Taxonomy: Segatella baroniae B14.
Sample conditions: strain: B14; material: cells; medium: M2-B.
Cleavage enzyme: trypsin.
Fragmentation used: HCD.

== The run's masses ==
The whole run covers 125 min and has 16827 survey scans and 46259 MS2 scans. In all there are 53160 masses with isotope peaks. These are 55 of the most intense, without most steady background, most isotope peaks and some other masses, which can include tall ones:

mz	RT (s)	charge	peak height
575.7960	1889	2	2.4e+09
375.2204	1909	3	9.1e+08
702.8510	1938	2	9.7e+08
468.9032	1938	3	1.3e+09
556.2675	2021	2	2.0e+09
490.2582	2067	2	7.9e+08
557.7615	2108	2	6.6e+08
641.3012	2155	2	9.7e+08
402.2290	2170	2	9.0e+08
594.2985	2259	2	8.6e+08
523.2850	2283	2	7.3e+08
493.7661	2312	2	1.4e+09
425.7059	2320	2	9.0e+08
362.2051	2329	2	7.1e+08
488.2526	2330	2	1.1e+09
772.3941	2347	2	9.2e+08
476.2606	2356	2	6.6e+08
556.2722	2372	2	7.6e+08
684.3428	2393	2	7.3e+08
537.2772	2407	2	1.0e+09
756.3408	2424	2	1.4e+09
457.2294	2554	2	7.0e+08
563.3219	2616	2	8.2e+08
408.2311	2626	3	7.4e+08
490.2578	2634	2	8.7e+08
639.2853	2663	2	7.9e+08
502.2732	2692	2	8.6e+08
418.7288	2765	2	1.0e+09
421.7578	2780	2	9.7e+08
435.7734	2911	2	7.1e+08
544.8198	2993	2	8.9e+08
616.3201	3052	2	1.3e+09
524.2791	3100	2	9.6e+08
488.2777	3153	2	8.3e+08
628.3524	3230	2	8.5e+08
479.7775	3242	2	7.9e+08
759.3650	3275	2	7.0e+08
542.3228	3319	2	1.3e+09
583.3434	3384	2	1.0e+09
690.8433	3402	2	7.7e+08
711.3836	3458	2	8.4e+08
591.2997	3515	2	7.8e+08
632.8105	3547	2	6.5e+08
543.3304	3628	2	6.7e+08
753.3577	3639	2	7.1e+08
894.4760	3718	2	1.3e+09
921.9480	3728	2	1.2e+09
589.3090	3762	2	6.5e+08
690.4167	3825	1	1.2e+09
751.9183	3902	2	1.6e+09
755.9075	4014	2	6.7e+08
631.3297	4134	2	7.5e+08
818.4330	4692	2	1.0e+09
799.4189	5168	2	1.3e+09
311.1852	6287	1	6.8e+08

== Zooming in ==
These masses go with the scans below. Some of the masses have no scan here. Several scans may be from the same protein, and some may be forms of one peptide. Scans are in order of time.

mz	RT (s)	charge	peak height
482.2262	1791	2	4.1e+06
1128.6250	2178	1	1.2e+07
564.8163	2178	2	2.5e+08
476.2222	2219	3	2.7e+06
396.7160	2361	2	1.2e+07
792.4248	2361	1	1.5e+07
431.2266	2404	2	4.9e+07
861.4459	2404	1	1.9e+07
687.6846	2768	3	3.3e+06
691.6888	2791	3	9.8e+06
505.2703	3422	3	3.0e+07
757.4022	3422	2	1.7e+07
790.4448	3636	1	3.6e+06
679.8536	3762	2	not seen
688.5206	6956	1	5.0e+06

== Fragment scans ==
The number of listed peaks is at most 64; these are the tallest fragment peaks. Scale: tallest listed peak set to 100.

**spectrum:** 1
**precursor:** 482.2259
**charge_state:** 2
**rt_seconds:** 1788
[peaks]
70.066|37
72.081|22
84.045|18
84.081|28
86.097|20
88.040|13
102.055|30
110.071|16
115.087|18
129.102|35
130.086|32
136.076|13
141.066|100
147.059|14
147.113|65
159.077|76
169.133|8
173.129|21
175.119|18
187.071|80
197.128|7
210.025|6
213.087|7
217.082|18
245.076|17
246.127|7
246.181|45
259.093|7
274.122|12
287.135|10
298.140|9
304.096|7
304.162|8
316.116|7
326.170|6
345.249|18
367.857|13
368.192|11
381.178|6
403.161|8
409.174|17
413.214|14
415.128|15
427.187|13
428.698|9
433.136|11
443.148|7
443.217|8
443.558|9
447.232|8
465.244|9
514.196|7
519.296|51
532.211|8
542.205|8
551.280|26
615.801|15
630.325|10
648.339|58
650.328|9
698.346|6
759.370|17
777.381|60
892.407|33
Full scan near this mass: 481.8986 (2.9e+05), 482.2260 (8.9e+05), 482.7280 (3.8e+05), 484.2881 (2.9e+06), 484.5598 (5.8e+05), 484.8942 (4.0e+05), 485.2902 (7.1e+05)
Peptide: ADEEC[+71.0371]VVK, 0.90
Source protein: Peptidyl-prolyl cis-trans isomerase (PBR_0550, D8DZT5, Segatella baroniae)
Labelled peaks: 72.081 -> immonium V, 84.045 -> immonium E-H2O, 84.081 -> immonium K-NH3, 88.040 -> immonium D, 102.055 -> immonium E, 129.102 -> y1-H2O+, 130.086 -> y1-NH3+, 147.113 -> y1+, 159.077 -> a2+, 187.071 -> b2+, 217.082 -> internal DE-CO, 245.076 -> internal DE, 246.127 -> internal C[+71.0371]V-CO, 246.181 -> y2+, 259.093 -> internal EE, 274.122 -> internal C[+71.0371]V, 304.096 -> internal EC[+71.0371], 316.116 -> b3+, 345.249 -> y3+, 415.128 -> internal EEC[+71.0371]-H2O, 433.136 -> internal EEC[+71.0371], 519.296 -> y4+, 532.211 -> internal EEC[+71.0371]V, 630.325 -> y5-H2O+, 648.339 -> y5+, 759.370 -> y6-H2O+, 777.381 -> y6+, 892.407 -> y7+

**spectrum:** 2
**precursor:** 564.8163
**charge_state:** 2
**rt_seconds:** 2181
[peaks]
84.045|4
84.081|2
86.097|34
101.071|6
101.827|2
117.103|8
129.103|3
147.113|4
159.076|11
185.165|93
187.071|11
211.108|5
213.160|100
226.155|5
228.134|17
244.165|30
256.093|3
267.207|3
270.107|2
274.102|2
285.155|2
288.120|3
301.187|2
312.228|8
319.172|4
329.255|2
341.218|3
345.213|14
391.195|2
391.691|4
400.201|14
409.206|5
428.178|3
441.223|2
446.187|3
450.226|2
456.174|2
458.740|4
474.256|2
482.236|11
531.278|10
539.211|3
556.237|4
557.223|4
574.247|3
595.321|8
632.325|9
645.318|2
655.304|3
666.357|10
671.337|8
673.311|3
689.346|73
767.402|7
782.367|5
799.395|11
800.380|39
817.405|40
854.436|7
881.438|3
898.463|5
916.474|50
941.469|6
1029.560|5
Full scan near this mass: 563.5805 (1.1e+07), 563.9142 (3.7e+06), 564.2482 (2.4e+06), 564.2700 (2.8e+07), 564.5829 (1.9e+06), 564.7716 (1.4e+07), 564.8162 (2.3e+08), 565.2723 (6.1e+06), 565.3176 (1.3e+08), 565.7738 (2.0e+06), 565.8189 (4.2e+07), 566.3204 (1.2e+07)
Peptide: VLVQGTGETPK, 0.99
Source protein: Peptidyl-prolyl cis-trans isomerase (PBR_0550, D8DZT5, Segatella baroniae)
Labelled peaks: 84.045 -> immonium E-H2O, 84.081 -> immonium K-NH3, 86.097 -> immonium L/I, 101.071 -> immonium Q, 129.103 -> y1-H2O+, 147.113 -> y1+, 159.076 -> internal GT, 185.165 -> a2+, 213.160 -> b2+, 226.155 -> y2-H2O+, 228.134 -> internal VQ, 244.165 -> y2+, 270.107 -> internal TGE-H2O, 285.155 -> internal VQG, 288.120 -> internal TGE, 312.228 -> b3+, 341.218 -> internal LVQ, 345.213 -> y3+, 400.201 -> y8-H2O++, 409.206 -> y8++, 450.226 -> y9-NH3++, 458.740 -> y9++, 474.256 -> y4+, 531.278 -> y5+, 632.325 -> y6+, 671.337 -> y7-H2O+, 689.346 -> y7+, 799.395 -> y8-H2O+, 800.380 -> y8-NH3+, 817.405 -> y8+, 898.463 -> y9-H2O+, 916.474 -> y9+, 1029.560 -> y10+
Further peaks fit a co-eluting peptide: DASSTAIYGSR (2+), giving 187.071 -> b2+, 274.102 -> b3+, 319.172 -> y3+, 482.236 -> y4+, 595.321 -> y5+, 666.357 -> y6+, 767.402 -> y7+, 854.436 -> y8+, 941.469 -> y9+

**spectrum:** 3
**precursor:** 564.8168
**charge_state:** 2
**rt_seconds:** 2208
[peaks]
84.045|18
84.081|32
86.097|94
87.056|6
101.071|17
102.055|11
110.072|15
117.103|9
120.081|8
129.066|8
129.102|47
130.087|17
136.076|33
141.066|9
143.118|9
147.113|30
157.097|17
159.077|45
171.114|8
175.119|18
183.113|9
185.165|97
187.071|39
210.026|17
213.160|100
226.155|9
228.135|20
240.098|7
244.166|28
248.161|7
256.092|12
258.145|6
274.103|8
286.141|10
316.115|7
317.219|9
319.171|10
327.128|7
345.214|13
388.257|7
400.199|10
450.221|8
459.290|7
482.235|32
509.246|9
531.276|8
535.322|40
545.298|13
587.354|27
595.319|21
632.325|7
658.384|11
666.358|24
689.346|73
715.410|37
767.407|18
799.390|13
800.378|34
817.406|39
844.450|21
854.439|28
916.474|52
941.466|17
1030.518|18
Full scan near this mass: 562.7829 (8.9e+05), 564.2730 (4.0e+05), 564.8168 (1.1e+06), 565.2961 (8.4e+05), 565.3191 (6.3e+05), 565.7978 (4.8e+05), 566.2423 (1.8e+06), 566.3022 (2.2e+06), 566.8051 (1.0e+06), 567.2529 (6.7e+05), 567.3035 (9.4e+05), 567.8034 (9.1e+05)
The same precursor as scan 2 and at about the same time. Recurring here: scan 2's y1+, y2+, y3+, y5+, y6+, y7+, y8+ and y9+.
Peptide: VLVQGTGETPK, 0.99
Source protein: Peptidyl-prolyl cis-trans isomerase (PBR_0550, D8DZT5, Segatella baroniae)
Labelled peaks: 84.045 -> immonium E-H2O, 84.081 -> immonium K-NH3, 86.097 -> immonium L/I, 101.071 -> immonium Q, 102.055 -> immonium E, 129.102 -> y1-H2O+, 130.087 -> y1-NH3+, 141.066 -> internal GT-H2O, 147.113 -> y1+, 159.077 -> internal GT, 185.165 -> a2+, 213.160 -> b2+, 226.155 -> y2-H2O+, 228.135 -> internal VQ, 244.166 -> y2+, 345.214 -> y3+, 400.199 -> y8-H2O++, 531.276 -> y5+, 632.325 -> y6+, 689.346 -> y7+, 799.390 -> y8-H2O+, 800.378 -> y8-NH3+, 817.406 -> y8+, 916.474 -> y9+
Further peaks fit a co-eluting peptide: DASSTAIYGSR (2+), giving 175.119 -> y1+, 187.071 -> b2+, 274.103 -> b3+, 319.171 -> y3+, 482.235 -> y4+, 595.319 -> y5+, 666.358 -> y6+, 767.407 -> y7+, 854.439 -> y8+, 941.466 -> y9+

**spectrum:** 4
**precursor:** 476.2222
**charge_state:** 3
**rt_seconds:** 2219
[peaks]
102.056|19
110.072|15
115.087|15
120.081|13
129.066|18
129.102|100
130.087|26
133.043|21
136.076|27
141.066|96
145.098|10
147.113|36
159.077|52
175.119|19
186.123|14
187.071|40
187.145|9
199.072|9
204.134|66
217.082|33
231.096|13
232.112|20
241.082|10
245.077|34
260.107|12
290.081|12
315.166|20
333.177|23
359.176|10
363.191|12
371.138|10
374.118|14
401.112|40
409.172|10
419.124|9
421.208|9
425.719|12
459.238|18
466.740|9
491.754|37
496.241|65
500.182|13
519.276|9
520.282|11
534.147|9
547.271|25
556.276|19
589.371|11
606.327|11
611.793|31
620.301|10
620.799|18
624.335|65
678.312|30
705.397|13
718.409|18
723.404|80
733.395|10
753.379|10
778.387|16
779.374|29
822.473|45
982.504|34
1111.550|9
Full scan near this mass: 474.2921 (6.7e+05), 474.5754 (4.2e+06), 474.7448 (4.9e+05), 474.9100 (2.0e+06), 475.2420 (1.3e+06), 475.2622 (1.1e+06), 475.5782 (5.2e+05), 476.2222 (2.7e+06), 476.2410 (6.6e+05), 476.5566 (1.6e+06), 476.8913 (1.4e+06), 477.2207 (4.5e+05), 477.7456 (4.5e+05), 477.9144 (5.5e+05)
Against scan 1, the neutral mass is about 463.21 Da heavier. The peaks in common include that scan's b2+ and y1+. Shifted by that mass: that scan's y4+ to 982.504 (y8+ here), y5+ to 1111.550 (y9+ here).
Peptide: ADEEC[+57.0215]VVKYEGK, 0.99
Source protein: Peptidyl-prolyl cis-trans isomerase (PBR_0550, D8DZT5, Segatella baroniae)
Labelled peaks: 102.056 -> immonium E, 129.102 -> y1-H2O+, 130.087 -> y1-NH3+, 133.043 -> immonium C(cam), 136.076 -> immonium Y, 147.113 -> y1+, 159.077 -> a2+, 186.123 -> y2-H2O+, 187.071 -> b2+, 204.134 -> y2+, 217.082 -> internal DE-CO, 232.112 -> internal C[+57.0215]V-CO, 245.077 -> internal DE, 260.107 -> internal C[+57.0215]V, 290.081 -> internal EC[+57.0215], 315.166 -> y3-H2O+, 333.177 -> y3+, 359.176 -> internal C[+57.0215]VV, 374.118 -> internal DEE, 401.112 -> internal EEC[+57.0215]-H2O, 419.124 -> internal EEC[+57.0215], 421.208 -> internal KYE, 491.754 -> y8++, 496.241 -> y4+, 534.147 -> internal DEEC[+57.0215], 547.271 -> y9-H2O++, 556.276 -> y9++, 606.327 -> y5-H2O+, 611.793 -> y10-H2O++, 620.799 -> y10++, 624.335 -> y5+, 678.312 -> y11++, 705.397 -> y6-H2O+, 723.404 -> y6+, 822.473 -> y7+, 982.504 -> y8+, 1111.550 -> y9+

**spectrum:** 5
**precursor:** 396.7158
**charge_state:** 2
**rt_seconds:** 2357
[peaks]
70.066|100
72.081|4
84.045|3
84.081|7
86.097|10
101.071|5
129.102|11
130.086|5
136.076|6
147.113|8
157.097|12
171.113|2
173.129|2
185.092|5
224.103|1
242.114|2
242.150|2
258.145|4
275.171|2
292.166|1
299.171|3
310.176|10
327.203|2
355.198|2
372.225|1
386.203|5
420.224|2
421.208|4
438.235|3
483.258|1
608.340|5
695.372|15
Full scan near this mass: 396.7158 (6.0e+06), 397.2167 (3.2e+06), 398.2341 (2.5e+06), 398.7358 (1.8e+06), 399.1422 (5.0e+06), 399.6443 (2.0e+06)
Peptide: PSGLQYK, 0.99
Source protein: Peptidyl-prolyl cis-trans isomerase (PBR_0550, D8DZT5, Segatella baroniae)
Labelled peaks: 70.066 -> immonium P, 84.045 -> immonium Q-NH3, 84.081 -> immonium K-NH3, 86.097 -> immonium L/I, 101.071 -> immonium Q, 129.102 -> y1-H2O+, 130.086 -> y1-NH3+, 136.076 -> immonium Y, 147.113 -> y1+, 157.097 -> a2+, 171.113 -> internal GL, 185.092 -> b2+, 224.103 -> b3-H2O+, 242.114 -> b3+, 242.150 -> internal LQ, 258.145 -> internal SGL, 292.166 -> y2-H2O+, 299.171 -> internal GLQ, 310.176 -> y2+, 327.203 -> a4+, 355.198 -> b4+, 386.203 -> internal SGLQ, 420.224 -> y3-H2O+, 421.208 -> y3-NH3+, 438.235 -> y3+, 483.258 -> b5+, 608.340 -> y5+, 695.372 -> y6+

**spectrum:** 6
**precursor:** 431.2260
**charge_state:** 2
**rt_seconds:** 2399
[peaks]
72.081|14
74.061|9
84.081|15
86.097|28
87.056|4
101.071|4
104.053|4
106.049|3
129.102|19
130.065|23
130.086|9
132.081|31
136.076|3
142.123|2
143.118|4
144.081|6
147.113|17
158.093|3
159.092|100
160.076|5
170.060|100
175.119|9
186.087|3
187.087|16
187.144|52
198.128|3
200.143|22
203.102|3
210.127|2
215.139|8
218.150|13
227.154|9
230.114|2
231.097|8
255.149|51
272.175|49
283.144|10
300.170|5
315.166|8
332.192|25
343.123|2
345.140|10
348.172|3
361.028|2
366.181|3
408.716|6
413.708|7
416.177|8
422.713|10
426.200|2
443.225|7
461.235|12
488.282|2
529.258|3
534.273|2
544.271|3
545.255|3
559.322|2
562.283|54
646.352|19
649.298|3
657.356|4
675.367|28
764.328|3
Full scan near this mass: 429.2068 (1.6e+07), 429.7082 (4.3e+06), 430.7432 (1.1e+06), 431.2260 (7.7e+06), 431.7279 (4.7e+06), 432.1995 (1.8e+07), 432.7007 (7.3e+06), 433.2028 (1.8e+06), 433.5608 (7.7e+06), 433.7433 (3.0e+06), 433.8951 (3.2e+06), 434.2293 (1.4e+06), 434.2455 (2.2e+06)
Peptide: WLTENAK, 0.99
Source protein: Peptidyl-prolyl cis-trans isomerase (PBR_0550, D8DZT5, Segatella baroniae)
Labelled peaks: 74.061 -> immonium T, 84.081 -> immonium K-NH3, 86.097 -> immonium L/I, 87.056 -> immonium N, 129.102 -> y1-H2O+, 130.086 -> y1-NH3+, 147.113 -> y1+, 158.093 -> internal NA-CO, 159.092 -> immonium W, 186.087 -> internal NA, 187.144 -> internal LT-CO, 203.102 -> internal TE-CO, 215.139 -> internal LT, 218.150 -> y2+, 231.097 -> internal TE, 272.175 -> a2+, 300.170 -> b2+, 315.166 -> y3-NH3+, 332.192 -> y3+, 345.140 -> internal TEN, 416.177 -> internal TENA, 422.713 -> p-NH3++, 443.225 -> y4-H2O+, 461.235 -> y4+, 544.271 -> y5-H2O+, 545.255 -> y5-NH3+, 562.283 -> y5+, 657.356 -> y6-H2O+, 675.367 -> y6+

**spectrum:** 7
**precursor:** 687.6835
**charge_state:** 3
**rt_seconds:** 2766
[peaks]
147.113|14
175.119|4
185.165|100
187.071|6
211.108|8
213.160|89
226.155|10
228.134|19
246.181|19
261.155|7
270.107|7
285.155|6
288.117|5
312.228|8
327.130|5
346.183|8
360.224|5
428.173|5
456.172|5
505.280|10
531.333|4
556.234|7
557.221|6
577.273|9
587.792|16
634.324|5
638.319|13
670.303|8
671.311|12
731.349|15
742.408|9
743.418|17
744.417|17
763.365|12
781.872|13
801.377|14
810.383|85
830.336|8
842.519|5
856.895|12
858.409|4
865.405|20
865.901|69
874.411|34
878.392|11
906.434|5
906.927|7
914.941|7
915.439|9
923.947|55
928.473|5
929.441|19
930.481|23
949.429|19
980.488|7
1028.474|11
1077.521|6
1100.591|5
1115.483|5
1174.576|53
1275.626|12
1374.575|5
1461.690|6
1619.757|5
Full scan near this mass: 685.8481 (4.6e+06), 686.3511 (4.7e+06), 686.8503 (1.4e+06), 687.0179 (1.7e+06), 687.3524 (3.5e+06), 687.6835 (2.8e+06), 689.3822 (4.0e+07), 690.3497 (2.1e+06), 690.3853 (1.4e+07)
Peptide: VLVQGTGETPKADEEC[+57.0215]VVK isolated at M+2, 0.99
Source protein: Peptidyl-prolyl cis-trans isomerase (PBR_0550, D8DZT5, Segatella baroniae)
Labelled peaks: 147.113 -> y1+, 185.165 -> a2+, 187.071 -> internal GE, 213.160 -> b2+, 226.155 -> internal PK, 228.134 -> internal VQ, 246.181 -> y2+, 270.107 -> internal TGE-H2O, 285.155 -> internal VQG, 288.117 -> internal TGE, 312.228 -> b3+, 505.280 -> y4+, 587.792 -> y10++, 634.324 -> y5+, 638.319 -> y11++, 670.303 -> internal PKADEE, 671.311 -> internal PKADEE isotope, 731.349 -> y13++, 763.365 -> y6+, 781.872 -> y14++, 801.377 -> y15-H2O++, 810.383 -> y15++, 865.405 -> y16-H2O++, 865.901 -> y16-NH3++, 874.411 -> y16++, 878.392 -> y7+, 914.941 -> y17-H2O++, 915.439 -> y17-NH3++, 923.947 -> y17++, 949.429 -> y8+, 980.488 -> y18++, 1077.521 -> y9+, 1174.576 -> y10+, 1275.626 -> y11+, 1461.690 -> y13+, 1619.757 -> y15+

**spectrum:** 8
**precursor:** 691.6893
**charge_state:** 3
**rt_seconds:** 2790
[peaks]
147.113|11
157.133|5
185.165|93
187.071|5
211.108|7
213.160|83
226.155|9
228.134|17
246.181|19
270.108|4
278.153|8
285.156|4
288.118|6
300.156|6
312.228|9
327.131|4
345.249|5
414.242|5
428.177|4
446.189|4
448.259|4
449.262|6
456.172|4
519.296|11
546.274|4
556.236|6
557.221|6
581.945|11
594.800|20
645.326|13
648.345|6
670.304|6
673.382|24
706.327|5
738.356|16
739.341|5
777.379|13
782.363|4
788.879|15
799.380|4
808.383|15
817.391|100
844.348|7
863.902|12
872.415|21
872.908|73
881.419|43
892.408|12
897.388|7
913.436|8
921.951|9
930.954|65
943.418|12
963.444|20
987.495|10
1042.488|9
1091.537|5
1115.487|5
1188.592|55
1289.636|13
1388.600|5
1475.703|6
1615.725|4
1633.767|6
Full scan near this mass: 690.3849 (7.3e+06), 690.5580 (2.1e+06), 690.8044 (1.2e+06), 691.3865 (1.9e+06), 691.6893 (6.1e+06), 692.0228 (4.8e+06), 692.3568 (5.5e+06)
Relative to scan 1, the neutral mass is about 1109.61 Da heavier. The peaks in common include that scan's y1+, y2+, y3+, y4+, y5+, y6+ and y7+.
Peptide: VLVQGTGETPKADEEC[+71.0371]VVK, 0.75 / something else, 0.25
Source protein: Peptidyl-prolyl cis-trans isomerase (PBR_0550, D8DZT5, Segatella baroniae), if the peptide is right
Labelled peaks: 147.113 -> y1+, 185.165 -> a2+, 187.071 -> internal GE, 213.160 -> b2+, 226.155 -> internal PK, 228.134 -> internal VQ, 246.181 -> y2+, 270.108 -> internal TGE-H2O, 285.156 -> internal VQG, 288.118 -> internal TGE, 312.228 -> b3+, 345.249 -> y3+, 519.296 -> y4+, 546.274 -> y9++, 594.800 -> y10++, 645.326 -> y11++, 648.345 -> y5+, 670.304 -> internal PKADEE, 738.356 -> y13++, 777.379 -> y6+, 788.879 -> y14++, 808.383 -> y15-H2O++, 817.391 -> y15++, 872.415 -> y16-H2O++, 872.908 -> y16-NH3++, 881.419 -> y16++, 892.408 -> y7+, 921.951 -> y17-H2O++, 930.954 -> y17++, 963.444 -> y8+, 987.495 -> y18++, 1091.537 -> y9+, 1188.592 -> y10+, 1289.636 -> y11+, 1475.703 -> y13+, 1633.767 -> y15+

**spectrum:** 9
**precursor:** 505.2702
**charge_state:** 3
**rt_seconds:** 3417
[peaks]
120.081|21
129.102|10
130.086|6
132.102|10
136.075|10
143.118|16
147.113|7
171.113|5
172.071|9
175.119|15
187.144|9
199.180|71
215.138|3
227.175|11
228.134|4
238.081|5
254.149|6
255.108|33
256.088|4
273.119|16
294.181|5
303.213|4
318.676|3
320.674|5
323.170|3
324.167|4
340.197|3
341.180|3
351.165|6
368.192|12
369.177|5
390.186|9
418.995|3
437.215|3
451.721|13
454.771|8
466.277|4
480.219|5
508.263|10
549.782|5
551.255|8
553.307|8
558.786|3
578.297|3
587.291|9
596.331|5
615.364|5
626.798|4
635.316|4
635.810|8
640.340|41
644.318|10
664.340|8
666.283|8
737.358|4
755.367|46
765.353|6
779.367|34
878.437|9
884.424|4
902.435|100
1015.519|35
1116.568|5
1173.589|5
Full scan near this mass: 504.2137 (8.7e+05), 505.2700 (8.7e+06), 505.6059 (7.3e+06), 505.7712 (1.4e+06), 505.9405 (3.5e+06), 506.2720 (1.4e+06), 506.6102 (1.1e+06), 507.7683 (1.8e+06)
Peptide: LINGTIFDSSYKR, 0.99
Source protein: Peptidyl-prolyl cis-trans isomerase (PBR_0550, D8DZT5, Segatella baroniae)
Labelled peaks: 120.081 -> immonium F, 136.075 -> immonium Y, 172.071 -> internal NG, 175.119 -> y1+, 187.144 -> internal TI-CO, 199.180 -> a2+, 215.138 -> internal TI, 227.175 -> b2+, 228.134 -> internal IN, 255.108 -> internal NGT-H2O, 273.119 -> internal NGT, 303.213 -> y2+, 320.674 -> y5++, 369.177 -> y6-H2O++, 451.721 -> y7++, 466.277 -> y3+, 508.263 -> y8++, 549.782 -> y9-H2O++, 553.307 -> y4+, 558.786 -> y9++, 578.297 -> y10-H2O++, 587.291 -> y10++, 635.316 -> y11-H2O++, 635.810 -> y11-NH3++, 640.340 -> y5+, 644.318 -> y11++, 737.358 -> y6-H2O+, 755.367 -> y6+, 884.424 -> y7-H2O+, 902.435 -> y7+, 1015.519 -> y8+, 1116.568 -> y9+, 1173.589 -> y10+

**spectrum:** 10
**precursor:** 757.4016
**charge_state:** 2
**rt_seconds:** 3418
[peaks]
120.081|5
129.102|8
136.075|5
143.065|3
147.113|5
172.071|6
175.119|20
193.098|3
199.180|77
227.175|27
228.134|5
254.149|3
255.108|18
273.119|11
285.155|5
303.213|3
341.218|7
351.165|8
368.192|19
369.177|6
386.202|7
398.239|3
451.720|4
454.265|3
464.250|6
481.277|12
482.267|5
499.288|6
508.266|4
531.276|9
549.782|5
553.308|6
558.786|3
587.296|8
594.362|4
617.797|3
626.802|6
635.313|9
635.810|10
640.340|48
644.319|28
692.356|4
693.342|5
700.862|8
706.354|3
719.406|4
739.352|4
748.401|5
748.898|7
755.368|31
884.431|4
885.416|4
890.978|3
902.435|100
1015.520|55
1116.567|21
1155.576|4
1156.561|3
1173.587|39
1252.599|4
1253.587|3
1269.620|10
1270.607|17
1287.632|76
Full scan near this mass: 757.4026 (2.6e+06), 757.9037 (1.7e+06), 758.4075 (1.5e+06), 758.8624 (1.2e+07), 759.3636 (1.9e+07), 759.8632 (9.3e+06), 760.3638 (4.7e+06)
Same neutral mass as scan 9, in a different charge state and at about the same time. The peaks in common include that scan's y7++, y8+, y8++, y9+, y9++, y10+, y10++ and y11++.
Peptide: LINGTIFDSSYKR, 0.99
Source protein: Peptidyl-prolyl cis-trans isomerase (PBR_0550, D8DZT5, Segatella baroniae)
Labelled peaks: 120.081 -> immonium F, 136.075 -> immonium Y, 172.071 -> internal NG, 175.119 -> y1+, 199.180 -> a2+, 227.175 -> b2+, 228.134 -> internal IN, 255.108 -> internal NGT-H2O, 273.119 -> internal NGT, 285.155 -> internal ING, 303.213 -> y2+, 341.218 -> b3+, 386.202 -> internal INGT, 398.239 -> b4+, 451.720 -> y7++, 481.277 -> b5-H2O+, 499.288 -> b5+, 508.266 -> y8++, 549.782 -> y9-H2O++, 553.308 -> y4+, 558.786 -> y9++, 587.296 -> y10++, 594.362 -> b6-H2O+, 635.313 -> y11-H2O++, 635.810 -> y11-NH3++, 640.340 -> y5+, 644.319 -> y11++, 700.862 -> y12++, 748.401 -> p-H2O++, 748.898 -> p-H2O++ isotope, 755.368 -> y6+, 884.431 -> y7-H2O+, 885.416 -> y7-NH3+, 902.435 -> y7+, 1015.520 -> y8+, 1116.567 -> y9+, 1155.576 -> y10-H2O+, 1156.561 -> y10-NH3+, 1173.587 -> y10+, 1269.620 -> y11-H2O+, 1270.607 -> y11-NH3+, 1287.632 -> y11+

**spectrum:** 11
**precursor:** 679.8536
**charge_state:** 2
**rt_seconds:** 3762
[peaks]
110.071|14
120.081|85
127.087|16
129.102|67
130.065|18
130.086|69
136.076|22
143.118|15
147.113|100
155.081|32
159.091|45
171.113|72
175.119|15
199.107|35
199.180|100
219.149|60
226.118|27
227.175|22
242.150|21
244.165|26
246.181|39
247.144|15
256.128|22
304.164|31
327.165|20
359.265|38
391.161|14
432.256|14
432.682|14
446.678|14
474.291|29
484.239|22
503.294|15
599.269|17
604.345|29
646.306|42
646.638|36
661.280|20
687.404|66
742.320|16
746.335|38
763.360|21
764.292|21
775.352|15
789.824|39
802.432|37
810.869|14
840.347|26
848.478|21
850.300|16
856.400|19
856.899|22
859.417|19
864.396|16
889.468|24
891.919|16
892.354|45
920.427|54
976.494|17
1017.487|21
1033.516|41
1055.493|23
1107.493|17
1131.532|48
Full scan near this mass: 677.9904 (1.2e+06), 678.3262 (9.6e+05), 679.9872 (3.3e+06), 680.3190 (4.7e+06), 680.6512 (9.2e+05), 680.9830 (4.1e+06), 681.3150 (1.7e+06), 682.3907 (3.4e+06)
Peptide: LINGTIFDSSYK isolated at M+1, 0.99
Source protein: Peptidyl-prolyl cis-trans isomerase (PBR_0550, D8DZT5, Segatella baroniae)
Labelled peaks: 120.081 -> immonium F, 129.102 -> y1-H2O+, 130.086 -> y1-NH3+, 136.076 -> immonium Y, 147.113 -> y1+, 199.180 -> a2+, 227.175 -> b2+, 484.239 -> y4+, 599.269 -> y5+, 746.335 -> y6+, 859.417 -> y7+, 1017.487 -> y9+, 1131.532 -> y10+

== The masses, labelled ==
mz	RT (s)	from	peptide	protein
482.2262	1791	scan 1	ADEEC[+71.0371]VVK	Peptidyl-prolyl cis-trans isomerase (D8DZT5)
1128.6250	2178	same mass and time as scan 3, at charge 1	VLVQGTGETPK	Peptidyl-prolyl cis-trans isomerase (D8DZT5)
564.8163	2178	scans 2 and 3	VLVQGTGETPK	Peptidyl-prolyl cis-trans isomerase (D8DZT5)
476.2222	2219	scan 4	ADEEC[+57.0215]VVKYEGK	Peptidyl-prolyl cis-trans isomerase (D8DZT5)
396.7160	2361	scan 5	PSGLQYK	Peptidyl-prolyl cis-trans isomerase (D8DZT5)
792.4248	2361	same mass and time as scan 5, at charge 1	PSGLQYK	Peptidyl-prolyl cis-trans isomerase (D8DZT5)
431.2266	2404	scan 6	WLTENAK	Peptidyl-prolyl cis-trans isomerase (D8DZT5)
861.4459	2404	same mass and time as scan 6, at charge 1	WLTENAK	Peptidyl-prolyl cis-trans isomerase (D8DZT5)
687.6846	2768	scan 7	VLVQGTGETPKADEEC[+57.0215]VVK isolated at M+2	Peptidyl-prolyl cis-trans isomerase (D8DZT5)
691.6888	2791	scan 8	VLVQGTGETPKADEEC[+71.0371]VVK (uncertain)	Peptidyl-prolyl cis-trans isomerase (D8DZT5), if the peptide is right
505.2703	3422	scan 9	LINGTIFDSSYKR	Peptidyl-prolyl cis-trans isomerase (D8DZT5)
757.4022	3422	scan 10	LINGTIFDSSYKR	Peptidyl-prolyl cis-trans isomerase (D8DZT5)
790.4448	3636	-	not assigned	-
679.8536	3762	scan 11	LINGTIFDSSYK isolated at M+1	Peptidyl-prolyl cis-trans isomerase (D8DZT5)
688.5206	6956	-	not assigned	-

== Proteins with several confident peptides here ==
- Scans 1, 2, 3, 4, 5, 6, 7, 9, 10 and 11: 8 peptides of Peptidyl-prolyl cis-trans isomerase (PBR_0550, D8DZT5, Segatella baroniae). These scans cover residues 166-172 and 180-222 of its 318 residues. Scan 8 may belong here too.